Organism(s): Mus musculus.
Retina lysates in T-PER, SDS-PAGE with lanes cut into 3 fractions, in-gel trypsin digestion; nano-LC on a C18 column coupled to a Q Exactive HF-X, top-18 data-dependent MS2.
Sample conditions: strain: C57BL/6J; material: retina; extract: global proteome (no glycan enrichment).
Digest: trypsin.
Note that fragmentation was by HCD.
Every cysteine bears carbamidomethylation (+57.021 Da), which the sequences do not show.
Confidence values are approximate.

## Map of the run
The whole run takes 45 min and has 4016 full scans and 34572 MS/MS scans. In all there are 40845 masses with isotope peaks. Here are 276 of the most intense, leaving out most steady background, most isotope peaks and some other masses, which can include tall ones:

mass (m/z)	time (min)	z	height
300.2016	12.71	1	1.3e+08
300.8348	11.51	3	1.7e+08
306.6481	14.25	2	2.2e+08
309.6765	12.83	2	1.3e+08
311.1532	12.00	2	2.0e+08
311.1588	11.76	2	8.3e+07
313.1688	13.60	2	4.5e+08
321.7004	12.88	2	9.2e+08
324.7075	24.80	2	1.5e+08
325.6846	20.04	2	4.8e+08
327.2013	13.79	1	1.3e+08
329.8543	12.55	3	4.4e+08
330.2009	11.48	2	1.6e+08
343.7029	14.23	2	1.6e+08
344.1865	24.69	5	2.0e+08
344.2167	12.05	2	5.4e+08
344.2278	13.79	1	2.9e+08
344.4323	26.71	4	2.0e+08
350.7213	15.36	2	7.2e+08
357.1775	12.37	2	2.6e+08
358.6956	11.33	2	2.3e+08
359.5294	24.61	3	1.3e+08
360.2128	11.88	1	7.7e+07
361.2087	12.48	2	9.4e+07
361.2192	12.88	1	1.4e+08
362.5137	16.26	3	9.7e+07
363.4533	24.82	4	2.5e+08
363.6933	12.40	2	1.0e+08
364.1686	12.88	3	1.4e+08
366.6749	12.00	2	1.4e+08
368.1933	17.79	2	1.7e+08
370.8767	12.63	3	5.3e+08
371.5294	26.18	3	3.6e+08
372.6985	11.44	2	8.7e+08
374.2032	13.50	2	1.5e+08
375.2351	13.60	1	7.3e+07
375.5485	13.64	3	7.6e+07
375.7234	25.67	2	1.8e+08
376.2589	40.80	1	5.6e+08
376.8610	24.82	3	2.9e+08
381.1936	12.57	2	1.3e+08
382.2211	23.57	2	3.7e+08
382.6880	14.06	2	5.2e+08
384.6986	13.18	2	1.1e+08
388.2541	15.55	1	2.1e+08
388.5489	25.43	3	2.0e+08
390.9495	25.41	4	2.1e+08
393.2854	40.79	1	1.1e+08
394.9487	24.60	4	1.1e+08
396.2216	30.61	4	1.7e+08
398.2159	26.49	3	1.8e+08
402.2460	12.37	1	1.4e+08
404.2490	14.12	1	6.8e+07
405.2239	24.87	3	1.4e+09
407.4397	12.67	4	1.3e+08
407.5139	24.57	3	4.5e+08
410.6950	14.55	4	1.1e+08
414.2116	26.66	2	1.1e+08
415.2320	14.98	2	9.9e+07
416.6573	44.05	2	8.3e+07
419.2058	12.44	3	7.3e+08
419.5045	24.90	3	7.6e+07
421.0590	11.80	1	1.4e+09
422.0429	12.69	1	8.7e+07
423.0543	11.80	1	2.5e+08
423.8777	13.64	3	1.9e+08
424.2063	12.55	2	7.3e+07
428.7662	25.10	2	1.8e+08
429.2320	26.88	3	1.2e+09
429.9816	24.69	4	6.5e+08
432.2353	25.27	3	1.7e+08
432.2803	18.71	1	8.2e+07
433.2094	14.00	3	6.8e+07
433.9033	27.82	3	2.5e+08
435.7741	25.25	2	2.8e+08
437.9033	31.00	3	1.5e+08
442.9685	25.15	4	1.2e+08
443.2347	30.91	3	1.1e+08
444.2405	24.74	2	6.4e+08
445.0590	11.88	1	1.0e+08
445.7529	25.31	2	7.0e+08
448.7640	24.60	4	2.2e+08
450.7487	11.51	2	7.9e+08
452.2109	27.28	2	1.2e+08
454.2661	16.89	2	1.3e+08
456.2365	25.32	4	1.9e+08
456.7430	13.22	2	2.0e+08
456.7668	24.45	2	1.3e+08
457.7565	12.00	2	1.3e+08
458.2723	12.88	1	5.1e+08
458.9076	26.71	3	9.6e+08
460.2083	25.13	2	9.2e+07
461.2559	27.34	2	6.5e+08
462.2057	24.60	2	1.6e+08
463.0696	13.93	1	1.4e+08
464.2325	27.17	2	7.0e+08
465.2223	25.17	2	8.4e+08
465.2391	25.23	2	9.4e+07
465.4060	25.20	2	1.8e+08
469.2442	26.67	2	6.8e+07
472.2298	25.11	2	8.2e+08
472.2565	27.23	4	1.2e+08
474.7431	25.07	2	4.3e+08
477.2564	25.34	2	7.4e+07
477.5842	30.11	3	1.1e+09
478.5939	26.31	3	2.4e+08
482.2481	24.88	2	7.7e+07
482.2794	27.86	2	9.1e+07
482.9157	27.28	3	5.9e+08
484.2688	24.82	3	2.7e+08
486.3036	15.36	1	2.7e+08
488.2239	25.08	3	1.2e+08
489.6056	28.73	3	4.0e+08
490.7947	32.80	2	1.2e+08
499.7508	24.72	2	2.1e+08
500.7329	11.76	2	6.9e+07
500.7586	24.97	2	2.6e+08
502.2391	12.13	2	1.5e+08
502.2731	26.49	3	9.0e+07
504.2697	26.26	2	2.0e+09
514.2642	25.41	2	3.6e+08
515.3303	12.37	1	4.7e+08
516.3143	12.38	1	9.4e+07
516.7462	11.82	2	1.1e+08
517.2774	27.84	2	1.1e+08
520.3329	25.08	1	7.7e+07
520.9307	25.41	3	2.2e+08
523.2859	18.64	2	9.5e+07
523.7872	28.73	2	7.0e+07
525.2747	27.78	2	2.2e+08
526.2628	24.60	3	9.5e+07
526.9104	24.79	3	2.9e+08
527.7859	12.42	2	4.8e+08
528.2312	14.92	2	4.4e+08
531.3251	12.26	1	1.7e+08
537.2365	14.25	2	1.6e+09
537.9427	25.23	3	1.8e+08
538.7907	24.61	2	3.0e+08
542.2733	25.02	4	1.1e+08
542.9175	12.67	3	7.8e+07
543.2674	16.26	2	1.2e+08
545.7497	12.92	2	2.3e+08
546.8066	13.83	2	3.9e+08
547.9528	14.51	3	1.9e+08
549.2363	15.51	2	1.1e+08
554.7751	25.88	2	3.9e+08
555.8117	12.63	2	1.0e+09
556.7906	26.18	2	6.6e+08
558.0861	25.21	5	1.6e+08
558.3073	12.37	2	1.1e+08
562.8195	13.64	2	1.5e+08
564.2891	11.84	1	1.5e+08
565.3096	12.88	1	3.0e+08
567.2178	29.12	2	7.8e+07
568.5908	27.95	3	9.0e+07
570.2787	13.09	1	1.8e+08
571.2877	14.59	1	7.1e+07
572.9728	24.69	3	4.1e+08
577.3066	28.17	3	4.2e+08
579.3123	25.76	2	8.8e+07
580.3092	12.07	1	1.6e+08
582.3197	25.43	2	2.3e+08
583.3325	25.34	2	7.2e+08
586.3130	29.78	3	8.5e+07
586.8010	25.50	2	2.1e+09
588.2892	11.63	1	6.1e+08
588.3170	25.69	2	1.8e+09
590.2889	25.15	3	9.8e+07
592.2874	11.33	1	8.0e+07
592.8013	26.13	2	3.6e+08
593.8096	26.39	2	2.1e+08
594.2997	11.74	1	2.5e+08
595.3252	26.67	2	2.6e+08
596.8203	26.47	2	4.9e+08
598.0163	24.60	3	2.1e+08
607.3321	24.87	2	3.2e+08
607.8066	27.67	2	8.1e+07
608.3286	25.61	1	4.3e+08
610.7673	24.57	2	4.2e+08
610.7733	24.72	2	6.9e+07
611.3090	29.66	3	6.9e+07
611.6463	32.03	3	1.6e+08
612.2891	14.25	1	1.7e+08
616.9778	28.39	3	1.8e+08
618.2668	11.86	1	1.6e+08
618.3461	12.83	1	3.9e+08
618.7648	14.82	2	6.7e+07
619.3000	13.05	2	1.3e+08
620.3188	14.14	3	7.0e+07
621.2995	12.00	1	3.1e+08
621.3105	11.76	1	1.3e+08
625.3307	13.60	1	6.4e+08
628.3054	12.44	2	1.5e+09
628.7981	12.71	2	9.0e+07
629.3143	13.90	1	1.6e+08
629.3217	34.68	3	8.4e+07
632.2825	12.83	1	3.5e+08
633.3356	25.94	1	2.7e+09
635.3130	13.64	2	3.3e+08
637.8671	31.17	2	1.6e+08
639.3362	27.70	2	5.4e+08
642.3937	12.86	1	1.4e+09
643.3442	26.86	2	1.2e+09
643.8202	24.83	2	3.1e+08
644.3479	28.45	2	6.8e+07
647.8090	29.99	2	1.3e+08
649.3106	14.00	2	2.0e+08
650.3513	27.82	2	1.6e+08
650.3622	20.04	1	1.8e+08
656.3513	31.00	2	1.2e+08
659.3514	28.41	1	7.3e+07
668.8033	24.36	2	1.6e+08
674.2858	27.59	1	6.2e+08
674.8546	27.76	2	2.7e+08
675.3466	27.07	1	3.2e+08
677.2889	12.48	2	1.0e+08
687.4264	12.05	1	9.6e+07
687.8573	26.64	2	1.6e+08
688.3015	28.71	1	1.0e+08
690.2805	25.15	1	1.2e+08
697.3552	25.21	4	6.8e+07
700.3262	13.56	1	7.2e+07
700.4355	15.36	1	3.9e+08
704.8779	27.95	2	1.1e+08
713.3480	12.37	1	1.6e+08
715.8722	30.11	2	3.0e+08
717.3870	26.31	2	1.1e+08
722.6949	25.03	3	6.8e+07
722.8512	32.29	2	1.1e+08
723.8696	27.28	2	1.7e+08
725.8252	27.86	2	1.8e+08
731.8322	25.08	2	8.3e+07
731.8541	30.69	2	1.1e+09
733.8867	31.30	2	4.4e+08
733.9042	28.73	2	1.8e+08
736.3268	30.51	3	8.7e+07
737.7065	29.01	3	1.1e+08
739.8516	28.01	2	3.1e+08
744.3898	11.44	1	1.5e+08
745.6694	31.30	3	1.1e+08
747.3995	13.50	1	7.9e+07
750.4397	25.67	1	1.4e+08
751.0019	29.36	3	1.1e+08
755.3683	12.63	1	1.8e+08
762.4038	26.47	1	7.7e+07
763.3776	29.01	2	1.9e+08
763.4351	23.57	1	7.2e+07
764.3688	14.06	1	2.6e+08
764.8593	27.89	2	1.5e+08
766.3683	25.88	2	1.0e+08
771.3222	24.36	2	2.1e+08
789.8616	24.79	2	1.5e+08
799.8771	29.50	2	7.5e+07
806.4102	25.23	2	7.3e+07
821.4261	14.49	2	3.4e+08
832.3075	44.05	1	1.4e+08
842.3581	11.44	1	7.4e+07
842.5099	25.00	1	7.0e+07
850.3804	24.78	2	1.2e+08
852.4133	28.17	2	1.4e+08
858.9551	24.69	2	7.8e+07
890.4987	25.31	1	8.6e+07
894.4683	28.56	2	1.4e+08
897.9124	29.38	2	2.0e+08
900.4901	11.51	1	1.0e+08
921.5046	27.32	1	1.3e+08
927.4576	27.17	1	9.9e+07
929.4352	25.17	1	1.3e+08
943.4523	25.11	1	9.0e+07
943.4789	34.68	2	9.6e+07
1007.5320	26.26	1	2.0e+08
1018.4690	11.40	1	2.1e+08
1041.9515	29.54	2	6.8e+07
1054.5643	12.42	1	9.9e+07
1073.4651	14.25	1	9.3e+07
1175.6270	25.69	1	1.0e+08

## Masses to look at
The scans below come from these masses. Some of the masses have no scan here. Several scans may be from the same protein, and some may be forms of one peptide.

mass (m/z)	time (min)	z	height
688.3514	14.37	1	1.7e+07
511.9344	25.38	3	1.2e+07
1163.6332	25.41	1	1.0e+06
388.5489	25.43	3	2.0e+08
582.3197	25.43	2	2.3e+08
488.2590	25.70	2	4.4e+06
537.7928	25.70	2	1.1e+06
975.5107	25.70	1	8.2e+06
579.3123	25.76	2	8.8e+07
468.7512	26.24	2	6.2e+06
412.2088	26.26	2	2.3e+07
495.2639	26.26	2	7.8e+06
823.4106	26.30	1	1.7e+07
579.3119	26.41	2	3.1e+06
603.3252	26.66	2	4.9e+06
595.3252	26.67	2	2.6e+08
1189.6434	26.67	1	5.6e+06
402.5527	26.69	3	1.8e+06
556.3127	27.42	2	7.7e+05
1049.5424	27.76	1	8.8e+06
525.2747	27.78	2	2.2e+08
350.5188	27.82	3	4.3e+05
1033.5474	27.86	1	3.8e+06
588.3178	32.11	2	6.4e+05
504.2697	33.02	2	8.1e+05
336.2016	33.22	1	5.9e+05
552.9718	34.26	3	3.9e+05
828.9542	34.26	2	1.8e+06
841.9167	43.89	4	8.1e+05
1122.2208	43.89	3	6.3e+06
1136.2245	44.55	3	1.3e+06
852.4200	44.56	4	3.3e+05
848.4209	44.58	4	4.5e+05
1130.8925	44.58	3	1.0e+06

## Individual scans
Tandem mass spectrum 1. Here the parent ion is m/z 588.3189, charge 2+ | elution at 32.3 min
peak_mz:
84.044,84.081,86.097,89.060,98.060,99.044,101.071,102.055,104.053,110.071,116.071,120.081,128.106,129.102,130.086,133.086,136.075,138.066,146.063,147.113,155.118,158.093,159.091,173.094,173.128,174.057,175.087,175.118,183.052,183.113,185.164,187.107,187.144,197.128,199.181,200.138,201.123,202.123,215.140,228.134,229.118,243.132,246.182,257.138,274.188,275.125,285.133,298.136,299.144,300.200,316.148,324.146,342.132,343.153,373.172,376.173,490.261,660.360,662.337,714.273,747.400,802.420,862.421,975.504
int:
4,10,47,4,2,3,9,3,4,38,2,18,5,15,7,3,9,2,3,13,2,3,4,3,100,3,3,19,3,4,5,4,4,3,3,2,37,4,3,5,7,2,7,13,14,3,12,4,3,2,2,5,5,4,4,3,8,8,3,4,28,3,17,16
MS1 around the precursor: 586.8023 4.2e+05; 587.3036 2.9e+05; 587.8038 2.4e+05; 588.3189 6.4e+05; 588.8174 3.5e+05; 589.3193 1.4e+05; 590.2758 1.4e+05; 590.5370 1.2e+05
Best candidate: TVLDSGISEVR
Assignment confidence: very high, 99%
Other possibilities: n/a
Matched peaks: 175.118 -> y1, 274.188 -> y2, 490.261 -> y4, 660.360 -> y6, 747.400 -> y7, 862.421 -> y8, 975.504 -> y9, 201.123 -> b2, 158.093 -> y1-NH3, 183.113 -> b2-H2O, 173.128 -> a2, 229.118 -> LD internal, 298.136 -> LDS-H2O internal, 316.148 -> LDS internal, 373.172 -> LDSG internal, 84.044 -> imm E-H2O, 86.097 -> imm L/I, 102.055 -> imm E

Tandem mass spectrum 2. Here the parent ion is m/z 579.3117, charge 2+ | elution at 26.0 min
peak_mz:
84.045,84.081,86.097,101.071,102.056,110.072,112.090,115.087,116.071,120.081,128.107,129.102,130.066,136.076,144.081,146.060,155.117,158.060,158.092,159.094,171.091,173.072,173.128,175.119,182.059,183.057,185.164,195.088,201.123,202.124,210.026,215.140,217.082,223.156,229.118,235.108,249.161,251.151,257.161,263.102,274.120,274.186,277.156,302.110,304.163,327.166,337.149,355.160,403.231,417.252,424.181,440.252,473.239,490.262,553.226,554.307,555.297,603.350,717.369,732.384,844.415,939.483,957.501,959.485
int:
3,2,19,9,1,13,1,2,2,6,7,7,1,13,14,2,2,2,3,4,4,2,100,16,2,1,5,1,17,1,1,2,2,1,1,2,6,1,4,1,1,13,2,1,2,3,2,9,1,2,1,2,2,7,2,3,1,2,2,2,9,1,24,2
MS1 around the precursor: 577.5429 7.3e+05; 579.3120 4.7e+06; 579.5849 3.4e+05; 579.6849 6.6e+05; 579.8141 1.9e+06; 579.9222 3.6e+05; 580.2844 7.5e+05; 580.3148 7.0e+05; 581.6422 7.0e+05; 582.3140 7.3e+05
Against scan 1, this peptide measures about 18.01 Da lighter. Shared peaks include that scan's b2, y1, y2 and y4. Shifted by that mass: that scan's y8 to 844.415, y9 to 957.501.
Best candidate: TVLD(-h2o)SGISEVR
Assignment confidence: moderate, 65%
Other possibilities: TVLDS(-h2o)GISEVR [very low, 25%]
Too few site-determining ions to place the modification firmly.
Matched peaks under the best match: 175.119 -> y1, 274.186 -> y2, 403.231 -> y3, 490.262 -> y4, 603.350 -> y5, 844.415 -> y8, 957.501 -> y9, 201.123 -> b2, 158.092 -> y1-NH3, 257.161 -> y2-NH3, 473.239 -> y4-NH3, 939.483 -> y9-H2O, 173.128 -> a2, 217.082 -> SE internal, 229.118 -> EV internal, 355.160 -> LD(-h2o)SG internal, 84.045 -> imm E-H2O, 86.097 -> imm L/I, 102.056 -> imm E

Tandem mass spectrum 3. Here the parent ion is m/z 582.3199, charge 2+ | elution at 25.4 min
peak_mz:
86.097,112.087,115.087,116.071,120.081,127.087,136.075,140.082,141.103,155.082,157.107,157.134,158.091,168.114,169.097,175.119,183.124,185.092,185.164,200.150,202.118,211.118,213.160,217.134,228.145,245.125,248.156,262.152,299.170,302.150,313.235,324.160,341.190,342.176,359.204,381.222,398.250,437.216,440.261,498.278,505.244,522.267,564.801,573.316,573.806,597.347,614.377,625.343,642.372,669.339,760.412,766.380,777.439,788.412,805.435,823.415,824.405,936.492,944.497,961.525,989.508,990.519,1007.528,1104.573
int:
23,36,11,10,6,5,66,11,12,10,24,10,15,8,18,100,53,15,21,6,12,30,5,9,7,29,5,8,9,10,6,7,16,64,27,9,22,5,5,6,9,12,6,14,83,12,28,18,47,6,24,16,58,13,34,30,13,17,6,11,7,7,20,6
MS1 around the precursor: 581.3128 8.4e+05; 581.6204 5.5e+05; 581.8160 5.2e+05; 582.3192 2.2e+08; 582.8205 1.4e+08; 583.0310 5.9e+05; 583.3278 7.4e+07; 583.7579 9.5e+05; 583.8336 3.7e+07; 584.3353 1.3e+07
Best candidate: RALGPFYPSR
Assignment confidence: very high, 99%
Other possibilities: n/a
Matched peaks: 175.119 -> y1, 262.152 -> y2, 359.204 -> y3, 522.267 -> y4, 669.339 -> y5, 766.380 -> y6, 823.415 -> y7, 936.492 -> y8, 1007.528 -> y9, 228.145 -> b2, 398.250 -> b4, 248.156 -> b5^2+, 642.372 -> b6, 805.435 -> b7, 989.508 -> b9, 157.107 -> y1-H2O, 158.091 -> y1-NH3, 245.125 -> y2-NH3, 341.190 -> y3-H2O, 342.176 -> y3-NH3, 505.244 -> y4-NH3, 211.118 -> b2-NH3, 381.222 -> b4-NH3, 625.343 -> b6-NH3, 788.412 -> b7-NH3, 200.150 -> a2, 313.235 -> a3, 614.377 -> a6, 777.439 -> a7, 961.525 -> a9, 573.316 -> prec-H2O^2+, 573.806 -> prec-NH3^2+, 127.087 -> GP-CO internal, 155.082 -> GP internal, 185.092 -> PS internal, 302.150 -> GPF internal, 86.097 -> imm L/I, 112.087 -> imm R-NH3, 120.081 -> imm F, 136.075 -> imm Y, 990.519 -> b9 isotope

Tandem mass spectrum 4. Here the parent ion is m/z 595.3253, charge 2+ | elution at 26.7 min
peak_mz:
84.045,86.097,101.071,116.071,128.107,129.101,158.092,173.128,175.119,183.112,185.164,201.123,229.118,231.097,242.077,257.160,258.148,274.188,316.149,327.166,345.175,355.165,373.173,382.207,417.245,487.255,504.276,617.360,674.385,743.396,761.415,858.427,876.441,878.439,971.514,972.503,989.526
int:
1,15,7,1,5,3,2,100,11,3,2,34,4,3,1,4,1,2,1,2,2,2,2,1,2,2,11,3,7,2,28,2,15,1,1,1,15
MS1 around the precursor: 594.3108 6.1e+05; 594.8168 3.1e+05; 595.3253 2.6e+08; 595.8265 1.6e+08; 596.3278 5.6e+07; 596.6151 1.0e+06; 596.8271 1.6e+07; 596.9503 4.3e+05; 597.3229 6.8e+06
Compared with scan 1, this peptide measures about 14.01 Da heavier. Recurring here: that scan's b2, y1 and y2. Shifted by that mass: that scan's y4 to 504.276, y6 to 674.385, y7 to 761.415, y8 to 876.441, y9 to 989.526.
Best candidate: TVLDSGISE(me)VR
Assignment confidence: high, 90%
Other possibilities: n/a
Matched peaks: 175.119 -> y1, 274.188 -> y2, 417.245 -> y3, 504.276 -> y4, 617.360 -> y5, 674.385 -> y6, 761.415 -> y7, 876.441 -> y8, 989.526 -> y9, 201.123 -> b2, 158.092 -> y1-NH3, 257.160 -> y2-NH3, 487.255 -> y4-NH3, 858.427 -> y8-H2O, 971.514 -> y9-H2O, 972.503 -> y9-NH3, 183.112 -> b2-H2O, 173.128 -> a2, 229.118 -> LD internal, 231.097 -> SE(me) internal, 316.149 -> LDS internal, 345.175 -> SGIS internal, 373.173 -> LDSG internal, 86.097 -> imm L/I

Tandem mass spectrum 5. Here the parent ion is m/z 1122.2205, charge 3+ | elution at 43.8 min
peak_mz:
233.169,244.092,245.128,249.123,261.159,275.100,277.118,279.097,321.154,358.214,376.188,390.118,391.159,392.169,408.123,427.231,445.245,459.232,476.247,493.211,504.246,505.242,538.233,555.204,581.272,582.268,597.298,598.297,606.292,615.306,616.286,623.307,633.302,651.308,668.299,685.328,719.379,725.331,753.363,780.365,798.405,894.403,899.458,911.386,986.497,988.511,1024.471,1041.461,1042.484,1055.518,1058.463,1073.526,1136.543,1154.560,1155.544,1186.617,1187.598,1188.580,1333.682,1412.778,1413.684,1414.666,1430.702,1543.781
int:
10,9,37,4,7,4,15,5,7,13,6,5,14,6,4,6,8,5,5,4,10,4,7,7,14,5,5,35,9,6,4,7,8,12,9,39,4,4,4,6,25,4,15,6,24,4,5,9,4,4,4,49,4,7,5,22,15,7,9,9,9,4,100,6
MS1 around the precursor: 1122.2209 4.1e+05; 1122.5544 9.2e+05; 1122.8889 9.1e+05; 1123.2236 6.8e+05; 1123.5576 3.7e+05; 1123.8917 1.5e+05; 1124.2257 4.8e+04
Best candidate: LFDQFFGEGLFEYDLLPFLSSTISPYYR
Assignment confidence: very high, 99%
Other possibilities: n/a
Matched peaks: 598.297 -> y4, 685.328 -> y5, 798.405 -> y6, 899.458 -> y7, 986.497 -> y8, 1073.526 -> y9, 1186.617 -> y10, 1333.682 -> y11, 261.159 -> b2, 376.188 -> b3, 504.246 -> b4, 651.308 -> b5, 1041.461 -> b9, 1154.560 -> b10, 321.154 -> y2-NH3, 581.272 -> y4-NH3, 668.299 -> y5-NH3, 1055.518 -> y9-H2O, 1413.684 -> y12-NH3, 633.302 -> b5-H2O, 780.365 -> b6-H2O, 1136.543 -> b10-H2O, 233.169 -> a2, 476.247 -> a4, 244.092 -> DQ internal, 245.128 -> PF internal, 249.123 -> FE-CO internal, 277.118 -> FE internal, 279.097 -> YD internal, 358.214 -> LPF internal, 391.159 -> FDQ internal, 445.245 -> PFLS internal, 555.204 -> FEYD internal

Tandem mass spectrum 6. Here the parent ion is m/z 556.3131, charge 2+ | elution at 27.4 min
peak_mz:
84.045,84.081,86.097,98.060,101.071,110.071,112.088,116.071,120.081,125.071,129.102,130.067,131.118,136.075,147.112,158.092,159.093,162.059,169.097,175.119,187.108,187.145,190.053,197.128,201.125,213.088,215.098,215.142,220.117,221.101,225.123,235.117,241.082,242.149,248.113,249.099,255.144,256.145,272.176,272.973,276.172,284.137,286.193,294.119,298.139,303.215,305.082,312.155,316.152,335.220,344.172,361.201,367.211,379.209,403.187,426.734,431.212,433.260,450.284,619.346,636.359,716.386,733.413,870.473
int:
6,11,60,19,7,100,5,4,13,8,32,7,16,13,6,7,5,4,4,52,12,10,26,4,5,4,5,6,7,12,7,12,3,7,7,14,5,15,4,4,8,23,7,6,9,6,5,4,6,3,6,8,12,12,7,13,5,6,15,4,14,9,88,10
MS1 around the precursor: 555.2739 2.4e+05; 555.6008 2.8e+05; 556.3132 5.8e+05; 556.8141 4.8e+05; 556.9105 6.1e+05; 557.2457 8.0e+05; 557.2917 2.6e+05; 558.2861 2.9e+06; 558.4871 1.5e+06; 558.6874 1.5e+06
Best candidate: IQHPWFKR
Assignment confidence: very high, 99%
Other possibilities: n/a
Matched peaks: 175.119 -> y1, 303.215 -> y2, 450.284 -> y3, 636.359 -> y4, 733.413 -> y5, 367.211 -> y5^2+, 870.473 -> y6, 242.149 -> b2, 379.209 -> b3, 158.092 -> y1-NH3, 433.260 -> y3-NH3, 716.386 -> y5-NH3, 225.123 -> b2-NH3, 361.201 -> b3-H2O, 235.117 -> HP internal, 256.145 -> PW-CO internal, 276.172 -> FK internal, 284.137 -> PW internal, 84.045 -> imm Q-NH3, 84.081 -> imm K-NH3, 86.097 -> imm L/I, 101.071 -> imm Q, 110.071 -> imm H, 112.088 -> imm R-NH3, 120.081 -> imm F, 159.093 -> imm W

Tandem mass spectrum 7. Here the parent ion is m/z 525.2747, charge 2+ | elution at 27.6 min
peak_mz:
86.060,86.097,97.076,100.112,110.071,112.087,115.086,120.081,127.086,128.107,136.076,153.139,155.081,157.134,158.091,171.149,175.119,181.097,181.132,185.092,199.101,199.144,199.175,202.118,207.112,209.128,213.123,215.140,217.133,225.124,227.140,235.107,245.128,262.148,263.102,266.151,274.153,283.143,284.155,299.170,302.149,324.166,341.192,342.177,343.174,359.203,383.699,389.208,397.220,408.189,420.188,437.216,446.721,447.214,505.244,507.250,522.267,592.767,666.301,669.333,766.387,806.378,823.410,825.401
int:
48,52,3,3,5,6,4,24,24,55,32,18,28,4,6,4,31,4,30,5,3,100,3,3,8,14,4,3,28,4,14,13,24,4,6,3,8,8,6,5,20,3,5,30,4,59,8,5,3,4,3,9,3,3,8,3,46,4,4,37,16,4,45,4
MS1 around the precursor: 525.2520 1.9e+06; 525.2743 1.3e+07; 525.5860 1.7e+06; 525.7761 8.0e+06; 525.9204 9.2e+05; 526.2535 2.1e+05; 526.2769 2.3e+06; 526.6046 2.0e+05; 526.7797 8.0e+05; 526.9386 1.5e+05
Compared with scan 3, this peptide measures about 114.09 Da lighter. Shared peaks include that scan's y1, y2, y3, y4, y5, y6 and y7.
Best candidate: (ac)-ALGPFYPSR
Assignment confidence: high, 85%
Other possibilities: n/a
Matched peaks: 175.119 -> y1, 262.148 -> y2, 359.203 -> y3, 522.267 -> y4, 669.333 -> y5, 766.387 -> y6, 383.699 -> y6^2+, 823.410 -> y7, 227.140 -> b2, 158.091 -> y1-NH3, 245.128 -> y2-NH3, 341.192 -> y3-H2O, 342.177 -> y3-NH3, 505.244 -> y4-NH3, 806.378 -> y7-NH3, 209.128 -> b2-H2O, 266.151 -> b3-H2O, 86.060 -> a1, 199.144 -> a2, 127.086 -> GP-CO internal, 155.081 -> GP internal, 185.092 -> PS internal, 302.149 -> GPF internal, 408.189 -> PFY internal, 86.097 -> imm L/I, 112.087 -> imm R-NH3, 120.081 -> imm F, 136.076 -> imm Y

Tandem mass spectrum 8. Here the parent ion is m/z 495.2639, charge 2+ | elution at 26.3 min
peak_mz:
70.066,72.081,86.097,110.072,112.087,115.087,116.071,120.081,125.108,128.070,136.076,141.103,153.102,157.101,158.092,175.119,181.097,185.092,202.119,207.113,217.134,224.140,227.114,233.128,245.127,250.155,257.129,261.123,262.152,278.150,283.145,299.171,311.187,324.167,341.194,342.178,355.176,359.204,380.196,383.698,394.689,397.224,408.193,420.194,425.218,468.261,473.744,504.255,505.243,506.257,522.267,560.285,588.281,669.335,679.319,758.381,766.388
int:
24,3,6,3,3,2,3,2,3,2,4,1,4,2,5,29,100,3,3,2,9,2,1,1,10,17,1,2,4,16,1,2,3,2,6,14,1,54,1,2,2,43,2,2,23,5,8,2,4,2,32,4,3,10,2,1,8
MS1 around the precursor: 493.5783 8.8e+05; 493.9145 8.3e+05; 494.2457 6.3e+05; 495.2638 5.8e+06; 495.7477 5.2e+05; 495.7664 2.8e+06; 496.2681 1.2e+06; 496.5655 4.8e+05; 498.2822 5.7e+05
Best candidate: no reliable match

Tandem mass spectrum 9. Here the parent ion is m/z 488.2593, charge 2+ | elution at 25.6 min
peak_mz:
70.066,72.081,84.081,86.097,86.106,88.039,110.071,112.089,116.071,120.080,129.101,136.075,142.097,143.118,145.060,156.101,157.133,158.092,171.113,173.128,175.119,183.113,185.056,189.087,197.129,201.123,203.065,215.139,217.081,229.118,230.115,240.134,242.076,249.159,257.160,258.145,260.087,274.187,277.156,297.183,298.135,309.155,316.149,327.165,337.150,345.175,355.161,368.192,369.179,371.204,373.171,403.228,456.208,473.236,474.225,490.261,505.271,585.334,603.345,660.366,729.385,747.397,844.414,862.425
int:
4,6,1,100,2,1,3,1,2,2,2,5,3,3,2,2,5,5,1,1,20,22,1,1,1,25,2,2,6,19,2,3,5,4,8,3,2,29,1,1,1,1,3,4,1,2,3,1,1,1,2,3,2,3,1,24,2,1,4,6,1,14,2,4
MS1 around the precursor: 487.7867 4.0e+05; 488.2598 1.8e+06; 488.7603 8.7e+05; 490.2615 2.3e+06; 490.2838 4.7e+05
Compared with scan 1, the neutral mass is about 200.12 Da lighter. Recurring here: scan 1's y1, y2, y4, y6, y7 and y8.
Best candidate: LDSGISEVR
Assignment confidence: very high, 99%
Other possibilities: n/a
Matched peaks: 175.119 -> y1, 274.187 -> y2, 403.228 -> y3, 490.261 -> y4, 603.345 -> y5, 660.366 -> y6, 747.397 -> y7, 862.425 -> y8, 229.118 -> b2, 316.149 -> b3, 373.171 -> b4, 158.092 -> y1-NH3, 257.160 -> y2-NH3, 473.236 -> y4-NH3, 585.334 -> y5-H2O, 729.385 -> y7-H2O, 844.414 -> y8-H2O, 355.161 -> b4-H2O, 201.123 -> a2, 345.175 -> a4, 143.118 -> GI-CO internal, 145.060 -> SG internal, 171.113 -> GI internal, 185.056 -> DS-H2O internal, 189.087 -> SE-CO internal, 203.065 -> DS internal, 217.081 -> SE internal, 240.134 -> SGI-H2O internal, 242.076 -> DSG-H2O internal, 258.145 -> SGI internal, 260.087 -> DSG internal, 72.081 -> imm V, 86.097 -> imm L/I, 88.039 -> imm D

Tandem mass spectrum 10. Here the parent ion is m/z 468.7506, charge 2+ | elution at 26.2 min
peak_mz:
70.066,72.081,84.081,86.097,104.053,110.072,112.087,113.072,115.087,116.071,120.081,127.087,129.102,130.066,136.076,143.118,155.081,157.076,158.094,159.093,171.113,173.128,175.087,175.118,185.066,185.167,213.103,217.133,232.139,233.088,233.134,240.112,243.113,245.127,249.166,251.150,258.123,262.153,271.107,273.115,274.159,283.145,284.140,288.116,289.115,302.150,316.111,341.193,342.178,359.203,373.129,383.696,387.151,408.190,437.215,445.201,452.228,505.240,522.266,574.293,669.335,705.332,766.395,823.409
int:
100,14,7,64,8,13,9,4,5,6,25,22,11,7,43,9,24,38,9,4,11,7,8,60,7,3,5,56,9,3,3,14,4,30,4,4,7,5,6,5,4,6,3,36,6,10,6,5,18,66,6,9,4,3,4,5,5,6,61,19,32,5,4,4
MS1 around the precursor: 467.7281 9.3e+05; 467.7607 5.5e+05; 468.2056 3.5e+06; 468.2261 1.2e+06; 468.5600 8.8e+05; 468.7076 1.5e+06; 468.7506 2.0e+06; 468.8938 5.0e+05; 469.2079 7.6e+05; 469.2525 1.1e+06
Relative to scan 3, the neutral mass is about 227.14 Da lighter. Shared peaks include scan 3's y1, y2, y3, y4, y5, y6 and y7. Moved by the same mass: that scan's b4 to 171.113 (b2 here).
Best candidate: LGPFYPSR
Assignment confidence: very high, 99%
Other possibilities: n/a
Matched peaks: 175.118 -> y1, 262.153 -> y2, 359.203 -> y3, 522.266 -> y4, 669.335 -> y5, 766.395 -> y6, 383.696 -> y6^2+, 823.409 -> y7, 171.113 -> b2, 158.094 -> y1-NH3, 245.127 -> y2-NH3, 341.193 -> y3-H2O, 342.178 -> y3-NH3, 505.240 -> y4-NH3, 143.118 -> a2, 127.087 -> GP-CO internal, 155.081 -> GP internal, 302.150 -> GPF internal, 408.190 -> PFY internal, 70.066 -> imm P, 86.097 -> imm L/I, 112.087 -> imm R-NH3, 120.081 -> imm F, 136.076 -> imm Y

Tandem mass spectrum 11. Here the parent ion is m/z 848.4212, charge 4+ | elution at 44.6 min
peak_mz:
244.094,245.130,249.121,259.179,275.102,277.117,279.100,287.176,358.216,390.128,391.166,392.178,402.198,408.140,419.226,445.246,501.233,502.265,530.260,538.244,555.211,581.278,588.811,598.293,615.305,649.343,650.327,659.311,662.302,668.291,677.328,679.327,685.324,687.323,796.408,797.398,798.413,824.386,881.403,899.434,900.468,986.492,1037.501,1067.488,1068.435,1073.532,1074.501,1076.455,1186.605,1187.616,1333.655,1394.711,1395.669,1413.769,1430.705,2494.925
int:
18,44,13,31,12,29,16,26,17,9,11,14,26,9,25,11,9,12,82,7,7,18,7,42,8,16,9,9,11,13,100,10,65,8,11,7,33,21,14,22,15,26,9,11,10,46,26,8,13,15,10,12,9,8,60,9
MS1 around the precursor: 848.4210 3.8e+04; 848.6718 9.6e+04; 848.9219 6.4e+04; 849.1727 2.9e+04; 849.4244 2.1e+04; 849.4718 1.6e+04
Relative to scan 5, the neutral mass is about 26.02 Da heavier. Recurring here: scan 5's y4, y5, y6, y8, y9, y10 and y11. Moved by the same mass: scan 5's b2 to 287.176, b3 to 402.198, b4 to 530.260, b5 to 677.328, b9 to 1067.488.
Best candidate: (+26)-LFDQFFGEGLFEYDLLPFLSSTISPYYR
Assignment confidence: high, 90%
Other possibilities: n/a
Matched peaks: 598.293 -> y4, 685.324 -> y5, 798.413 -> y6, 986.492 -> y8, 1073.532 -> y9, 1186.605 -> y10, 1333.655 -> y11, 1430.705 -> y12, 287.176 -> b2, 402.198 -> b3, 530.260 -> b4, 677.328 -> b5, 824.386 -> b6, 881.403 -> b7, 1067.488 -> b9, 581.278 -> y4-NH3, 668.291 -> y5-NH3, 659.311 -> b5-H2O, 259.179 -> a2, 502.265 -> a4, 245.130 -> PF internal, 249.121 -> FE-CO internal, 277.117 -> FE internal, 390.128 -> EYD-H2O internal, 392.178 -> YDL internal, 408.140 -> EYD internal, 445.246 -> PFLS internal, 1187.616 -> y10 isotope

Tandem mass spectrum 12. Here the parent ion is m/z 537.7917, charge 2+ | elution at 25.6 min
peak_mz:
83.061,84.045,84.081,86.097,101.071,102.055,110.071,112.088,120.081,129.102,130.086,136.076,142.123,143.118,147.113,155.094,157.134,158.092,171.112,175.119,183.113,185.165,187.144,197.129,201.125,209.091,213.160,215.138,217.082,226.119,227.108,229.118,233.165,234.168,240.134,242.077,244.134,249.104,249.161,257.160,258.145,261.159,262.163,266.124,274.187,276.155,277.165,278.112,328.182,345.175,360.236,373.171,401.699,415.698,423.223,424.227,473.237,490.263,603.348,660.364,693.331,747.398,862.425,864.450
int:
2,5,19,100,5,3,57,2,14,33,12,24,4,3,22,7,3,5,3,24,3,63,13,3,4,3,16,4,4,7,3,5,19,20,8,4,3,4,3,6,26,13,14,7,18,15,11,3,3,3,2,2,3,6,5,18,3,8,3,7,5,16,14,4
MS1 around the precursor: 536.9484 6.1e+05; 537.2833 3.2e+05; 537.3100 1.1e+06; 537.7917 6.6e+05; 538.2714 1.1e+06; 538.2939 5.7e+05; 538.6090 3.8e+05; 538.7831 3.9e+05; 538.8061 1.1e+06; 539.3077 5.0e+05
Against scan 9, this peptide measures about 99.06 Da heavier. The two peak together, so the shorter may have broken off the longer in the ion source. Recurring here: that scan's y1, y2, y4, y5, y6, y7 and y8.
Best candidate: VLDSGISEVR
Assignment confidence: very high, 99%
Other possibilities: n/a
Matched peaks: 175.119 -> y1, 274.187 -> y2, 490.263 -> y4, 603.348 -> y5, 660.364 -> y6, 747.398 -> y7, 862.425 -> y8, 213.160 -> b2, 158.092 -> y1-NH3, 257.160 -> y2-NH3, 473.237 -> y4-NH3, 185.165 -> a2, 240.134 -> SGI-H2O internal, 258.145 -> SGI internal, 345.175 -> SGIS internal, 373.171 -> LDSG internal, 84.045 -> imm E-H2O, 86.097 -> imm L/I, 102.055 -> imm E, 112.088 -> imm R-NH3

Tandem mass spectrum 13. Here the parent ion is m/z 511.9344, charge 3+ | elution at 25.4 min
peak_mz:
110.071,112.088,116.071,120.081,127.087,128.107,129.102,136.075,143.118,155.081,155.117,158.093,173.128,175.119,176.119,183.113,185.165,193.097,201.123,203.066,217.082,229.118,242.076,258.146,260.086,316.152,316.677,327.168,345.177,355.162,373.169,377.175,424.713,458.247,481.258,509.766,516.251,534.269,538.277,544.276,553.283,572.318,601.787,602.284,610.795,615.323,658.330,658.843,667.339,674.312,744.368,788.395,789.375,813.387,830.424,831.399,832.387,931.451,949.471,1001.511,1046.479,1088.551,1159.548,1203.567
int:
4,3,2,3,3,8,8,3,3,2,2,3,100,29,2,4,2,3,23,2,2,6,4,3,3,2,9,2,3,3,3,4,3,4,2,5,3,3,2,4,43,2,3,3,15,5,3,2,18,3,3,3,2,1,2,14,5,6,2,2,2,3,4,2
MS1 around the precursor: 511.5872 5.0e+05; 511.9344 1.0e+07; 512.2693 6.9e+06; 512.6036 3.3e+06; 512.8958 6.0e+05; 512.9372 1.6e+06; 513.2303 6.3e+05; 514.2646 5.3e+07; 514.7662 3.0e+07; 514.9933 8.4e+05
Best candidate: TVLDSGISEVRSDR
Assignment confidence: very high, 99%
Other possibilities: n/a
Matched peaks: 175.119 -> y1, 377.175 -> y3, 316.677 -> y5^2+, 424.713 -> y7^2+, 481.258 -> y8^2+, 509.766 -> y9^2+, 553.283 -> y10^2+, 610.795 -> y11^2+, 667.339 -> y12^2+, 201.123 -> b2, 1001.511 -> b10, 158.093 -> y1-NH3, 516.251 -> y4-NH3, 615.323 -> y5-NH3, 744.368 -> y6-NH3, 831.399 -> y7-NH3, 544.276 -> y10-H2O^2+, 1203.567 -> y11-NH3, 601.787 -> y11-H2O^2+, 602.284 -> y11-NH3^2+, 658.330 -> y12-H2O^2+, 183.113 -> b2-H2O, 173.128 -> a2, 203.066 -> DS internal, 217.082 -> SE internal, 229.118 -> LD internal, 242.076 -> DSG-H2O internal, 258.146 -> SGI internal, 260.086 -> DSG internal, 316.152 -> LDS internal, 345.177 -> SGIS internal, 373.169 -> LDSG internal

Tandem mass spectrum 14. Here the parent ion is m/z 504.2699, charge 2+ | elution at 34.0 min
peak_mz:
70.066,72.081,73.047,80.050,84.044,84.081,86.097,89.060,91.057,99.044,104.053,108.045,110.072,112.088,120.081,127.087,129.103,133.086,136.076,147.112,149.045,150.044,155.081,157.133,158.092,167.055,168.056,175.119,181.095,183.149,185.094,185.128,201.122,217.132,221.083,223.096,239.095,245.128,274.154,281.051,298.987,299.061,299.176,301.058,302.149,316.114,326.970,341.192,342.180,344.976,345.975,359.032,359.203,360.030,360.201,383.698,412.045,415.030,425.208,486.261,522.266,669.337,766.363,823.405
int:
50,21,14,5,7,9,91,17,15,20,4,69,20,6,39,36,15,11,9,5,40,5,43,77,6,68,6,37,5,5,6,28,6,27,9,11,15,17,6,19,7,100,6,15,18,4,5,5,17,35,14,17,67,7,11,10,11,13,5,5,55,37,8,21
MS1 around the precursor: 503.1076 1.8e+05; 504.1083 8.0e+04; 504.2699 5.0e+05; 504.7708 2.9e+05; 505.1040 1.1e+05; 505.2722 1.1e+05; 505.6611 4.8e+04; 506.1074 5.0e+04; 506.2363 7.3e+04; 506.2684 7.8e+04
Compared with scan 7, the neutral mass is about 42.01 Da lighter. Shared peaks include scan 7's y1, y3, y4, y5, y6^2+ and y7. Moved by the same mass: scan 7's b2 to 185.128.
Best candidate: ALGPFYPSR
Assignment confidence: very high, 99%
Other possibilities: n/a
Matched peaks: 175.119 -> y1, 359.203 -> y3, 522.266 -> y4, 669.337 -> y5, 383.698 -> y6^2+, 823.405 -> y7, 185.128 -> b2, 158.092 -> y1-NH3, 245.128 -> y2-NH3, 341.192 -> y3-H2O, 342.180 -> y3-NH3, 157.133 -> a2, 127.087 -> GP-CO internal, 155.081 -> GP internal, 302.149 -> GPF internal, 70.066 -> imm P, 86.097 -> imm L/I, 112.088 -> imm R-NH3, 120.081 -> imm F, 136.076 -> imm Y

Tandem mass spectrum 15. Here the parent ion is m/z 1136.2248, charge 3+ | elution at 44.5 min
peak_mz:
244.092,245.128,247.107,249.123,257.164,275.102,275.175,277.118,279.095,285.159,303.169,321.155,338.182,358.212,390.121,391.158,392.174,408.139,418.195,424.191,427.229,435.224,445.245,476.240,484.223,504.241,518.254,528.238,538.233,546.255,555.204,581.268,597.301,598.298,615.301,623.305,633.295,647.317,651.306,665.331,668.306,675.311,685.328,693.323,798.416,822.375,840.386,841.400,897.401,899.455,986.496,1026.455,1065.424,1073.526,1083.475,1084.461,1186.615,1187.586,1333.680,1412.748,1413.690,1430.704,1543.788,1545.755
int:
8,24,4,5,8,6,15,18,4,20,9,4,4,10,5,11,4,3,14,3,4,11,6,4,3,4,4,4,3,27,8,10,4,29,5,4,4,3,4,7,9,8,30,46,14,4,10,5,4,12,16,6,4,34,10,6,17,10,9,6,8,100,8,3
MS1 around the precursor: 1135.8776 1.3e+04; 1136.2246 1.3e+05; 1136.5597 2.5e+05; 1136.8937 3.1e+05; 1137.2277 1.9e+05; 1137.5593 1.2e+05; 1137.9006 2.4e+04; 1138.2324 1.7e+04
Against scan 5, this peptide measures about 42.01 Da heavier. The peaks in common include scan 5's y4, y5, y6, y7, y8, y9, y10 and y11. Shifted by that mass: that scan's b2 to 303.169, b3 to 418.195, b4 to 546.255, b5 to 693.323, b9 to 1083.475.
Best candidate: (ac)-LFDQFFGEGLFEYDLLPFLSSTISPYYR
Assignment confidence: high, 90%
Other possibilities: n/a
Matched peaks: 338.182 -> y2, 598.298 -> y4, 685.328 -> y5, 798.416 -> y6, 899.455 -> y7, 986.496 -> y8, 1073.526 -> y9, 1186.615 -> y10, 1333.680 -> y11, 1430.704 -> y12, 1543.788 -> y13, 303.169 -> b2, 418.195 -> b3, 546.255 -> b4, 693.323 -> b5, 840.386 -> b6, 897.401 -> b7, 1026.455 -> b8, 1083.475 -> b9, 321.155 -> y2-NH3, 484.223 -> y3-NH3, 581.268 -> y4-NH3, 668.306 -> y5-NH3, 1413.690 -> y12-NH3, 285.159 -> b2-H2O, 528.238 -> b4-H2O, 675.311 -> b5-H2O, 822.375 -> b6-H2O, 275.175 -> a2, 665.331 -> a5, 244.092 -> DQ internal, 245.128 -> PF internal, 249.123 -> FE-CO internal, 277.118 -> FE internal, 279.095 -> YD internal, 358.212 -> LPF internal, 391.158 -> FDQ internal, 408.139 -> EYD internal, 435.224 -> FLSS internal, 445.245 -> PFLS internal, 538.233 -> FDQF internal, 555.204 -> FEYD internal

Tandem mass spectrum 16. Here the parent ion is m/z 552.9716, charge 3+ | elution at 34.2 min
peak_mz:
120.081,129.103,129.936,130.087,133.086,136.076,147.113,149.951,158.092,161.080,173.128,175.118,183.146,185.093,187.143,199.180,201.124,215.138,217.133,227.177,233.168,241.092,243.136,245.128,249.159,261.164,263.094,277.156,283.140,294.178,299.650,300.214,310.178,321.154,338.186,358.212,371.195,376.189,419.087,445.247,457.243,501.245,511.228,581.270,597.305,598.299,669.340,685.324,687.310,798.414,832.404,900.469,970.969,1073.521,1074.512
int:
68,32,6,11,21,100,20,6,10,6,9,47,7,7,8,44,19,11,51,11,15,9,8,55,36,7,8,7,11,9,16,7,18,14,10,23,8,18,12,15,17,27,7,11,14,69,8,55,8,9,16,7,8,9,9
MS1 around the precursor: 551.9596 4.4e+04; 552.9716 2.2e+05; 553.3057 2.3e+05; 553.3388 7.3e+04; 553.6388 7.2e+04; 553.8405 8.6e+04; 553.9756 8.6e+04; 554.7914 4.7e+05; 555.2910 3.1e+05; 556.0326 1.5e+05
Compared with scan 5, the neutral mass is about 1707.75 Da lighter. Shared peaks include scan 5's y4, y5, y6 and y9.
Best candidate: LLPFLSSTISPYYR
Assignment confidence: very high, 99%
Other possibilities: n/a
Matched peaks: 175.118 -> y1, 338.186 -> y2, 501.245 -> y3, 598.299 -> y4, 299.650 -> y4^2+, 685.324 -> y5, 798.414 -> y6, 1073.521 -> y9, 227.177 -> b2, 158.092 -> y1-NH3, 321.154 -> y2-NH3, 161.080 -> y2-NH3^2+, 581.270 -> y4-NH3, 199.180 -> a2, 173.128 -> LS-CO internal, 185.093 -> SP internal, 187.143 -> TI-CO internal, 201.124 -> LS internal, 215.138 -> TI internal, 217.133 -> PF-CO internal, 245.128 -> PF internal, 358.212 -> LPF internal, 445.247 -> PFLS internal, 120.081 -> imm F, 136.076 -> imm Y

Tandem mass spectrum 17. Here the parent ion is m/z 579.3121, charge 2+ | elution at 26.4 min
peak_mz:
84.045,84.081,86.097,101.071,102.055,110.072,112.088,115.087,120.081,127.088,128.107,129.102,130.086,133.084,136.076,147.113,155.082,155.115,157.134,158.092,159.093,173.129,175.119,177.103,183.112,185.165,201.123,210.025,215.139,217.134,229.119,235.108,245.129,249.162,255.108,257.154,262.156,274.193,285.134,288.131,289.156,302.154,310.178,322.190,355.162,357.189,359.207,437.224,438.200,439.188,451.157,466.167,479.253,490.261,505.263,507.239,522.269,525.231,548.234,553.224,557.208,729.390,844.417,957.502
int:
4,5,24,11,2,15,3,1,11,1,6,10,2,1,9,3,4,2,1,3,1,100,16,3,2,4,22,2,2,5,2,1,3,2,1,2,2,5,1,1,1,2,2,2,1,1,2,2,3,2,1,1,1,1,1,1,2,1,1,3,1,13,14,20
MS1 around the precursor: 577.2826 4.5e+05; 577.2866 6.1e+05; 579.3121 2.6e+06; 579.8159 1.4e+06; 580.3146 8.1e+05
Relative to scan 1, this peptide measures about 18.01 Da lighter. Recurring here: scan 1's b2, y1 and y4. Shifted by that mass: scan 1's y7 to 729.390, y8 to 844.417, y9 to 957.502.
Best candidate: TVLDS(-h2o)GISEVR
Assignment confidence: moderate, 75%
Other possibilities: TVLDSGISE(-h2o)VR [very low, 5%]
Too few site-determining ions to place the modification firmly.
Matched peaks under the best match: 175.119 -> y1, 490.261 -> y4, 729.390 -> y7, 844.417 -> y8, 957.502 -> y9, 479.253 -> y9^2+, 201.123 -> b2, 158.092 -> y1-NH3, 183.112 -> b2-H2O, 173.129 -> a2, 229.119 -> LD internal, 355.162 -> LDS(-h2o)G internal, 84.045 -> imm E-H2O, 86.097 -> imm L/I, 102.055 -> imm E, 112.088 -> imm R-NH3

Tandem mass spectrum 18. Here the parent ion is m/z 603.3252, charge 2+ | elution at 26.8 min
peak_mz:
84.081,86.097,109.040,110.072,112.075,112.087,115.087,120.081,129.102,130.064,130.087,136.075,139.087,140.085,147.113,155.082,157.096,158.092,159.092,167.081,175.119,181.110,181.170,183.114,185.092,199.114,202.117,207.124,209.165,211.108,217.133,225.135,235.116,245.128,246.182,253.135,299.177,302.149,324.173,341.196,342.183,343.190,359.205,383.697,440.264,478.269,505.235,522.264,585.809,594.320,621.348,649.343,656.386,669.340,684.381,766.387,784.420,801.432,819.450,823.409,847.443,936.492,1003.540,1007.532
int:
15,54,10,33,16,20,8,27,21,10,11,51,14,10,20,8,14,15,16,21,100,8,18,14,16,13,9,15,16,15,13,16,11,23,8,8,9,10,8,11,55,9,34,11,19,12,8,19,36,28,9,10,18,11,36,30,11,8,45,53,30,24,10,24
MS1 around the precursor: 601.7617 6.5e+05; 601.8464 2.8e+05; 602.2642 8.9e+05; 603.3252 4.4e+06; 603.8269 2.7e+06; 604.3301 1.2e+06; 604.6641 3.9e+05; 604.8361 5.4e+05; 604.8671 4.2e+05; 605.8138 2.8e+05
Relative to scan 3, the neutral mass is about 42.01 Da heavier. Recurring here: scan 3's y1, y3, y4, y5, y6, y7, y8 and y9. Moved by the same mass: that scan's b4 to 440.264, b6 to 684.381, b7 to 847.443.
Best candidate: (ac)-RALGPFYPSR
Assignment confidence: high, 90%
Other possibilities: n/a
Matched peaks: 175.119 -> y1, 359.205 -> y3, 522.264 -> y4, 669.340 -> y5, 766.387 -> y6, 383.697 -> y6^2+, 823.409 -> y7, 936.492 -> y8, 1007.532 -> y9, 440.264 -> b4, 684.381 -> b6, 847.443 -> b7, 158.092 -> y1-NH3, 245.128 -> y2-NH3, 341.196 -> y3-H2O, 505.235 -> y4-NH3, 656.386 -> a6, 819.450 -> a7, 594.320 -> prec-H2O^2+, 155.082 -> GP internal, 157.096 -> PS-CO internal, 167.081 -> PS-H2O internal, 185.092 -> PS internal, 302.149 -> GPF internal, 86.097 -> imm L/I, 112.087 -> imm R-NH3, 120.081 -> imm F, 136.075 -> imm Y

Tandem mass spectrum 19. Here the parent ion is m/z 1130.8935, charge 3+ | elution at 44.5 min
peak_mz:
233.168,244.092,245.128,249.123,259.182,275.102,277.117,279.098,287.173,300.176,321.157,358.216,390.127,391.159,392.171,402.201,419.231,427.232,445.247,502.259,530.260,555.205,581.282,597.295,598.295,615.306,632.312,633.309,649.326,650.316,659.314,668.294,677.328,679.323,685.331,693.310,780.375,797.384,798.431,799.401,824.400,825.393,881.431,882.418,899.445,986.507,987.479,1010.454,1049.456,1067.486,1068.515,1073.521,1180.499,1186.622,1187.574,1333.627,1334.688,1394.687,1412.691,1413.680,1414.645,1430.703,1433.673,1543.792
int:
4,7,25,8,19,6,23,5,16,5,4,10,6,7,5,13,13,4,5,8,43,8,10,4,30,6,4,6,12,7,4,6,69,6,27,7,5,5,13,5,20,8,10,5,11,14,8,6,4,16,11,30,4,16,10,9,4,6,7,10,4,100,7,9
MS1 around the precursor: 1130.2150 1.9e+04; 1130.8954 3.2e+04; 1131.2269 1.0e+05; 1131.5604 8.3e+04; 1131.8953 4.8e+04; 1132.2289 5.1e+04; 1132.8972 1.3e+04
Same neutral mass as scan 11, at another charge and at about the same time. The peaks in common include that scan's b5, b6, b9, y4, y5, y8, y9 and y10.
Best candidate: (+26)-LFDQFFGEGLFEYDLLPFLSSTISPYYR
Assignment confidence: high, 90%
Other possibilities: n/a
Matched peaks: 598.295 -> y4, 685.331 -> y5, 899.445 -> y7, 986.507 -> y8, 1073.521 -> y9, 1186.622 -> y10, 1543.792 -> y13, 287.173 -> b2, 402.201 -> b3, 530.260 -> b4, 677.328 -> b5, 824.400 -> b6, 881.431 -> b7, 1010.454 -> b8, 1067.486 -> b9, 321.157 -> y2-NH3, 581.282 -> y4-NH3, 668.294 -> y5-NH3, 882.418 -> y7-NH3, 1413.680 -> y12-NH3, 659.314 -> b5-H2O, 1049.456 -> b9-H2O, 259.182 -> a2, 244.092 -> DQ internal, 245.128 -> PF internal, 249.123 -> FE-CO internal, 277.117 -> FE internal, 279.098 -> YD internal, 391.159 -> FDQ internal, 445.247 -> PFLS internal, 555.205 -> FEYD internal

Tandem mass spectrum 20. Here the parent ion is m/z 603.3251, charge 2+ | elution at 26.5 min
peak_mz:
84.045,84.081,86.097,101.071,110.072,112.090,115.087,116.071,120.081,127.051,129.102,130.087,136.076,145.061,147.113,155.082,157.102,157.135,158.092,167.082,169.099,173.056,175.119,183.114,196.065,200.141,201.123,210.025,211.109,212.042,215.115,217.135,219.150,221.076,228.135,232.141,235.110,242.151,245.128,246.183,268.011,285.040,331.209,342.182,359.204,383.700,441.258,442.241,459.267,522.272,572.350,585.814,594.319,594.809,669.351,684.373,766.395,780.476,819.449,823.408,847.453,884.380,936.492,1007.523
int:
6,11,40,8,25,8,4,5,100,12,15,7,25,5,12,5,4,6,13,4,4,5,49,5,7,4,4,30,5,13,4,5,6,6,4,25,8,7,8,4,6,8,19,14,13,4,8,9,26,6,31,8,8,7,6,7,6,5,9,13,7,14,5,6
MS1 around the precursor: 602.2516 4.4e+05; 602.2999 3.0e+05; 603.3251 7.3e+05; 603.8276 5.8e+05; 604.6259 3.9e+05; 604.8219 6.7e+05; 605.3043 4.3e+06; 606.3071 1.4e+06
Same precursor as scan 18 and at about the same time. Recurring here: scan 18's y1, y3, y4, y6, y6^2+, y7, y8 and y9.
Best candidate: (ac)-RALGPFYPSR
Assignment confidence: high, 85%
Other possibilities: n/a
Matched peaks: 175.119 -> y1, 359.204 -> y3, 522.272 -> y4, 766.395 -> y6, 383.700 -> y6^2+, 823.408 -> y7, 936.492 -> y8, 1007.523 -> y9, 684.373 -> b6, 847.453 -> b7, 158.092 -> y1-NH3, 245.128 -> y2-NH3, 342.182 -> y3-NH3, 819.449 -> a7, 594.319 -> prec-H2O^2+, 594.809 -> prec-NH3^2+, 155.082 -> GP internal, 242.151 -> ALG internal, 86.097 -> imm L/I, 120.081 -> imm F, 136.076 -> imm Y

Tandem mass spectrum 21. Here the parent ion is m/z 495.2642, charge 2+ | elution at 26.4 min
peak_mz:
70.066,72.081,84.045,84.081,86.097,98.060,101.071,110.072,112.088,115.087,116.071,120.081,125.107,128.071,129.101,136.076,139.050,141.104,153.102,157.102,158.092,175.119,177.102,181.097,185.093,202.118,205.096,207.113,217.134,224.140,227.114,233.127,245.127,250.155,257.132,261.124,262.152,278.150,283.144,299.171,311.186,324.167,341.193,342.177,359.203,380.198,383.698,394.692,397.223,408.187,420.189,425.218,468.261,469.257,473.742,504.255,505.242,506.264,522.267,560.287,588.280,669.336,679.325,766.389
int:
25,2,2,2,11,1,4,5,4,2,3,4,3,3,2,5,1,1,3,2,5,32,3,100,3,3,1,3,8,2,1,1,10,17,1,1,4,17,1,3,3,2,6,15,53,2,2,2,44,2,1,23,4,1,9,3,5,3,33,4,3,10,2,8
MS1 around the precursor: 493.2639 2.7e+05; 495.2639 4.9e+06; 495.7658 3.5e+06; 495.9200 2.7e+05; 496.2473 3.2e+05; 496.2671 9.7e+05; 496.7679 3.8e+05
Best candidate: no confident match

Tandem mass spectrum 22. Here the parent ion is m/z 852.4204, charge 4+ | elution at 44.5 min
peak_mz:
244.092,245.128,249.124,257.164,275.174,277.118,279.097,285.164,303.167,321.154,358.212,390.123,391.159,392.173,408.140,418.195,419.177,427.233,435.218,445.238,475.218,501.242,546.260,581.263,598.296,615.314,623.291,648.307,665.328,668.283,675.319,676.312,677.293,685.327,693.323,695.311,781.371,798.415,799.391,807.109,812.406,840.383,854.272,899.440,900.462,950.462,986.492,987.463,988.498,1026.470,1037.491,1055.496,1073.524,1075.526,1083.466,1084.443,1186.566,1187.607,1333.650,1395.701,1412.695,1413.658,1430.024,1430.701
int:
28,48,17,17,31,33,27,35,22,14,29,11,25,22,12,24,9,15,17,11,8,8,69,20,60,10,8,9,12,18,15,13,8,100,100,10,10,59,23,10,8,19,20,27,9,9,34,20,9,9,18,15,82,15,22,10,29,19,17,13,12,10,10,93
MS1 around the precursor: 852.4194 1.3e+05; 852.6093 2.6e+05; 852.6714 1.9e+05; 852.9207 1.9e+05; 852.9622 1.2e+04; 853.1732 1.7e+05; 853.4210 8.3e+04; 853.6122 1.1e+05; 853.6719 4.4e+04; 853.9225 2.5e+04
Best candidate: (ac)-LFDQFFGEGLFEYDLLPFLSSTISPYYR
Assignment confidence: low, 40%
Other possibilities: n/a
Matched peaks: 501.242 -> y3, 598.296 -> y4, 685.327 -> y5, 798.415 -> y6, 986.492 -> y8, 1073.524 -> y9, 303.167 -> b2, 418.195 -> b3, 546.260 -> b4, 693.323 -> b5, 840.383 -> b6, 1026.470 -> b8, 1083.466 -> b9, 321.154 -> y2-NH3, 581.263 -> y4-NH3, 1055.496 -> y9-H2O, 1412.695 -> y12-H2O, 285.164 -> b2-H2O, 675.319 -> b5-H2O, 275.174 -> a2, 665.328 -> a5, 244.092 -> DQ internal, 245.128 -> PF internal, 249.124 -> FE-CO internal, 277.118 -> FE internal, 279.097 -> YD internal, 358.212 -> LPF internal, 391.159 -> FDQ internal, 408.140 -> EYD internal

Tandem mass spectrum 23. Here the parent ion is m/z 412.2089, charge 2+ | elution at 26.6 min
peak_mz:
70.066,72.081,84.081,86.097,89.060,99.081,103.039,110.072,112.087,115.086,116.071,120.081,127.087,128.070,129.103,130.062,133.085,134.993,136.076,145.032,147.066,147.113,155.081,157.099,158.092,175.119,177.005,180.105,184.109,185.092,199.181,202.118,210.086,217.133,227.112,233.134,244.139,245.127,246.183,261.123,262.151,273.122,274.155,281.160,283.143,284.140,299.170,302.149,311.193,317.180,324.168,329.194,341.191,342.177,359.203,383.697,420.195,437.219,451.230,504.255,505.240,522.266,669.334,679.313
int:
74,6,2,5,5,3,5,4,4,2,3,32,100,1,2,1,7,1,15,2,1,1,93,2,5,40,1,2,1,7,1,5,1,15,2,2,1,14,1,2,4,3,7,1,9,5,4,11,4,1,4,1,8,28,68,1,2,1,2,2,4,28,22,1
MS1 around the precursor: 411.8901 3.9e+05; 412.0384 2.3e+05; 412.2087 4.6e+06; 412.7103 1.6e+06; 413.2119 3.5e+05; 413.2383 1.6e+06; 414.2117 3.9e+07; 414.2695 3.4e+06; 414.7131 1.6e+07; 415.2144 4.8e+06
Relative to scan 10, this peptide measures about 113.08 Da lighter. The two peak together, so the shorter may have broken off the longer in the ion source. Recurring here: scan 10's y1, y2, y3, y4, y5 and y6^2+.
Best candidate: GPFYPSR
Assignment confidence: very high, 99%
Other possibilities: n/a
Matched peaks: 175.119 -> y1, 262.151 -> y2, 359.203 -> y3, 522.266 -> y4, 669.334 -> y5, 383.697 -> y6^2+, 155.081 -> b2, 302.149 -> b3, 158.092 -> y1-NH3, 244.139 -> y2-H2O, 245.127 -> y2-NH3, 341.191 -> y3-H2O, 342.177 -> y3-NH3, 504.255 -> y4-H2O, 505.240 -> y4-NH3, 284.140 -> b3-H2O, 127.087 -> a2, 274.155 -> a3, 185.092 -> PS internal, 261.123 -> YP internal, 70.066 -> imm P, 112.087 -> imm R-NH3, 120.081 -> imm F, 136.076 -> imm Y

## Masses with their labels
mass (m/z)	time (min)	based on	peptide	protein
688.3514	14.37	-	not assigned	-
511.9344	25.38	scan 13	TVLDSGISEVRSDR	a variant or close relative of Cryaa
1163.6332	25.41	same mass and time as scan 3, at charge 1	RALGPFYPSR	Cryaa
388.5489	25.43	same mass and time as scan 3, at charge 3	RALGPFYPSR	Cryaa
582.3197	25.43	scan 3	RALGPFYPSR	Cryaa
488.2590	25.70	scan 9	LDSGISEVR	a variant or close relative of Cryaa
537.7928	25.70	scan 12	VLDSGISEVR	a variant or close relative of Cryaa
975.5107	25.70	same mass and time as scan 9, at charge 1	LDSGISEVR	a variant or close relative of Cryaa
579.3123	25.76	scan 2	TVLD(-h2o)SGISEVR (site uncertain)	a variant or close relative of Cryaa
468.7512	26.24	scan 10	LGPFYPSR	Cryaa
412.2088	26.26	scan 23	GPFYPSR	Cryaa
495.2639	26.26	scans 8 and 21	not assigned	-
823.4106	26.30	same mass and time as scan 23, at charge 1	GPFYPSR	Cryaa
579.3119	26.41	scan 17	TVLDS(-h2o)GISEVR (uncertain)	a variant or close relative of Cryaa, if the peptide is right
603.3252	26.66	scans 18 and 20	(ac)-RALGPFYPSR	Cryaa
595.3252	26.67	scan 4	TVLDSGISE(me)VR	a variant or close relative of Cryaa
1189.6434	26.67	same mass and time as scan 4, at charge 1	TVLDSGISE(me)VR	a variant or close relative of Cryaa
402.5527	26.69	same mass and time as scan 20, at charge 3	(ac)-RALGPFYPSR	Cryaa
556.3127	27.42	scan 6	IQHPWFKR	Cryaa
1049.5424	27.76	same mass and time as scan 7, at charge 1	(ac)-ALGPFYPSR	Cryaa
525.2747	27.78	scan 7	(ac)-ALGPFYPSR	Cryaa
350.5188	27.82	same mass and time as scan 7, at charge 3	(ac)-ALGPFYPSR	Cryaa
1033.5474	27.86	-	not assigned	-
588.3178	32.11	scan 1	TVLDSGISEVR	a variant or close relative of Cryaa
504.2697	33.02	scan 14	ALGPFYPSR	Cryaa
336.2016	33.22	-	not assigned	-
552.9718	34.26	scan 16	LLPFLSSTISPYYR	Cryaa
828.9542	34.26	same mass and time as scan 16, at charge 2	LLPFLSSTISPYYR	Cryaa
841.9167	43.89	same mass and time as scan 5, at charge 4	LFDQFFGEGLFEYDLLPFLSSTISPYYR	Cryaa
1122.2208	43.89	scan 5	LFDQFFGEGLFEYDLLPFLSSTISPYYR	Cryaa
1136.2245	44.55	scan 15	(ac)-LFDQFFGEGLFEYDLLPFLSSTISPYYR	Cryaa
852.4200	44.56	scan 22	(ac)-LFDQFFGEGLFEYDLLPFLSSTISPYYR (only a guess)	Cryaa, if the peptide is right
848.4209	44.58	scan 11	(+26)-LFDQFFGEGLFEYDLLPFLSSTISPYYR	Cryaa
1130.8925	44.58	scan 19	(+26)-LFDQFFGEGLFEYDLLPFLSSTISPYYR	Cryaa

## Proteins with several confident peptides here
- Scans 1, 2, 3, 4, 5, 6, 7, 9, 10, 11, 12, 13, 14, 15, 16, 18, 19, 20 and 23: 11 peptides of Alpha-crystallin A chain (Cryaa, P24622) or of its close relatives. Scans 17 and 22 may belong here too.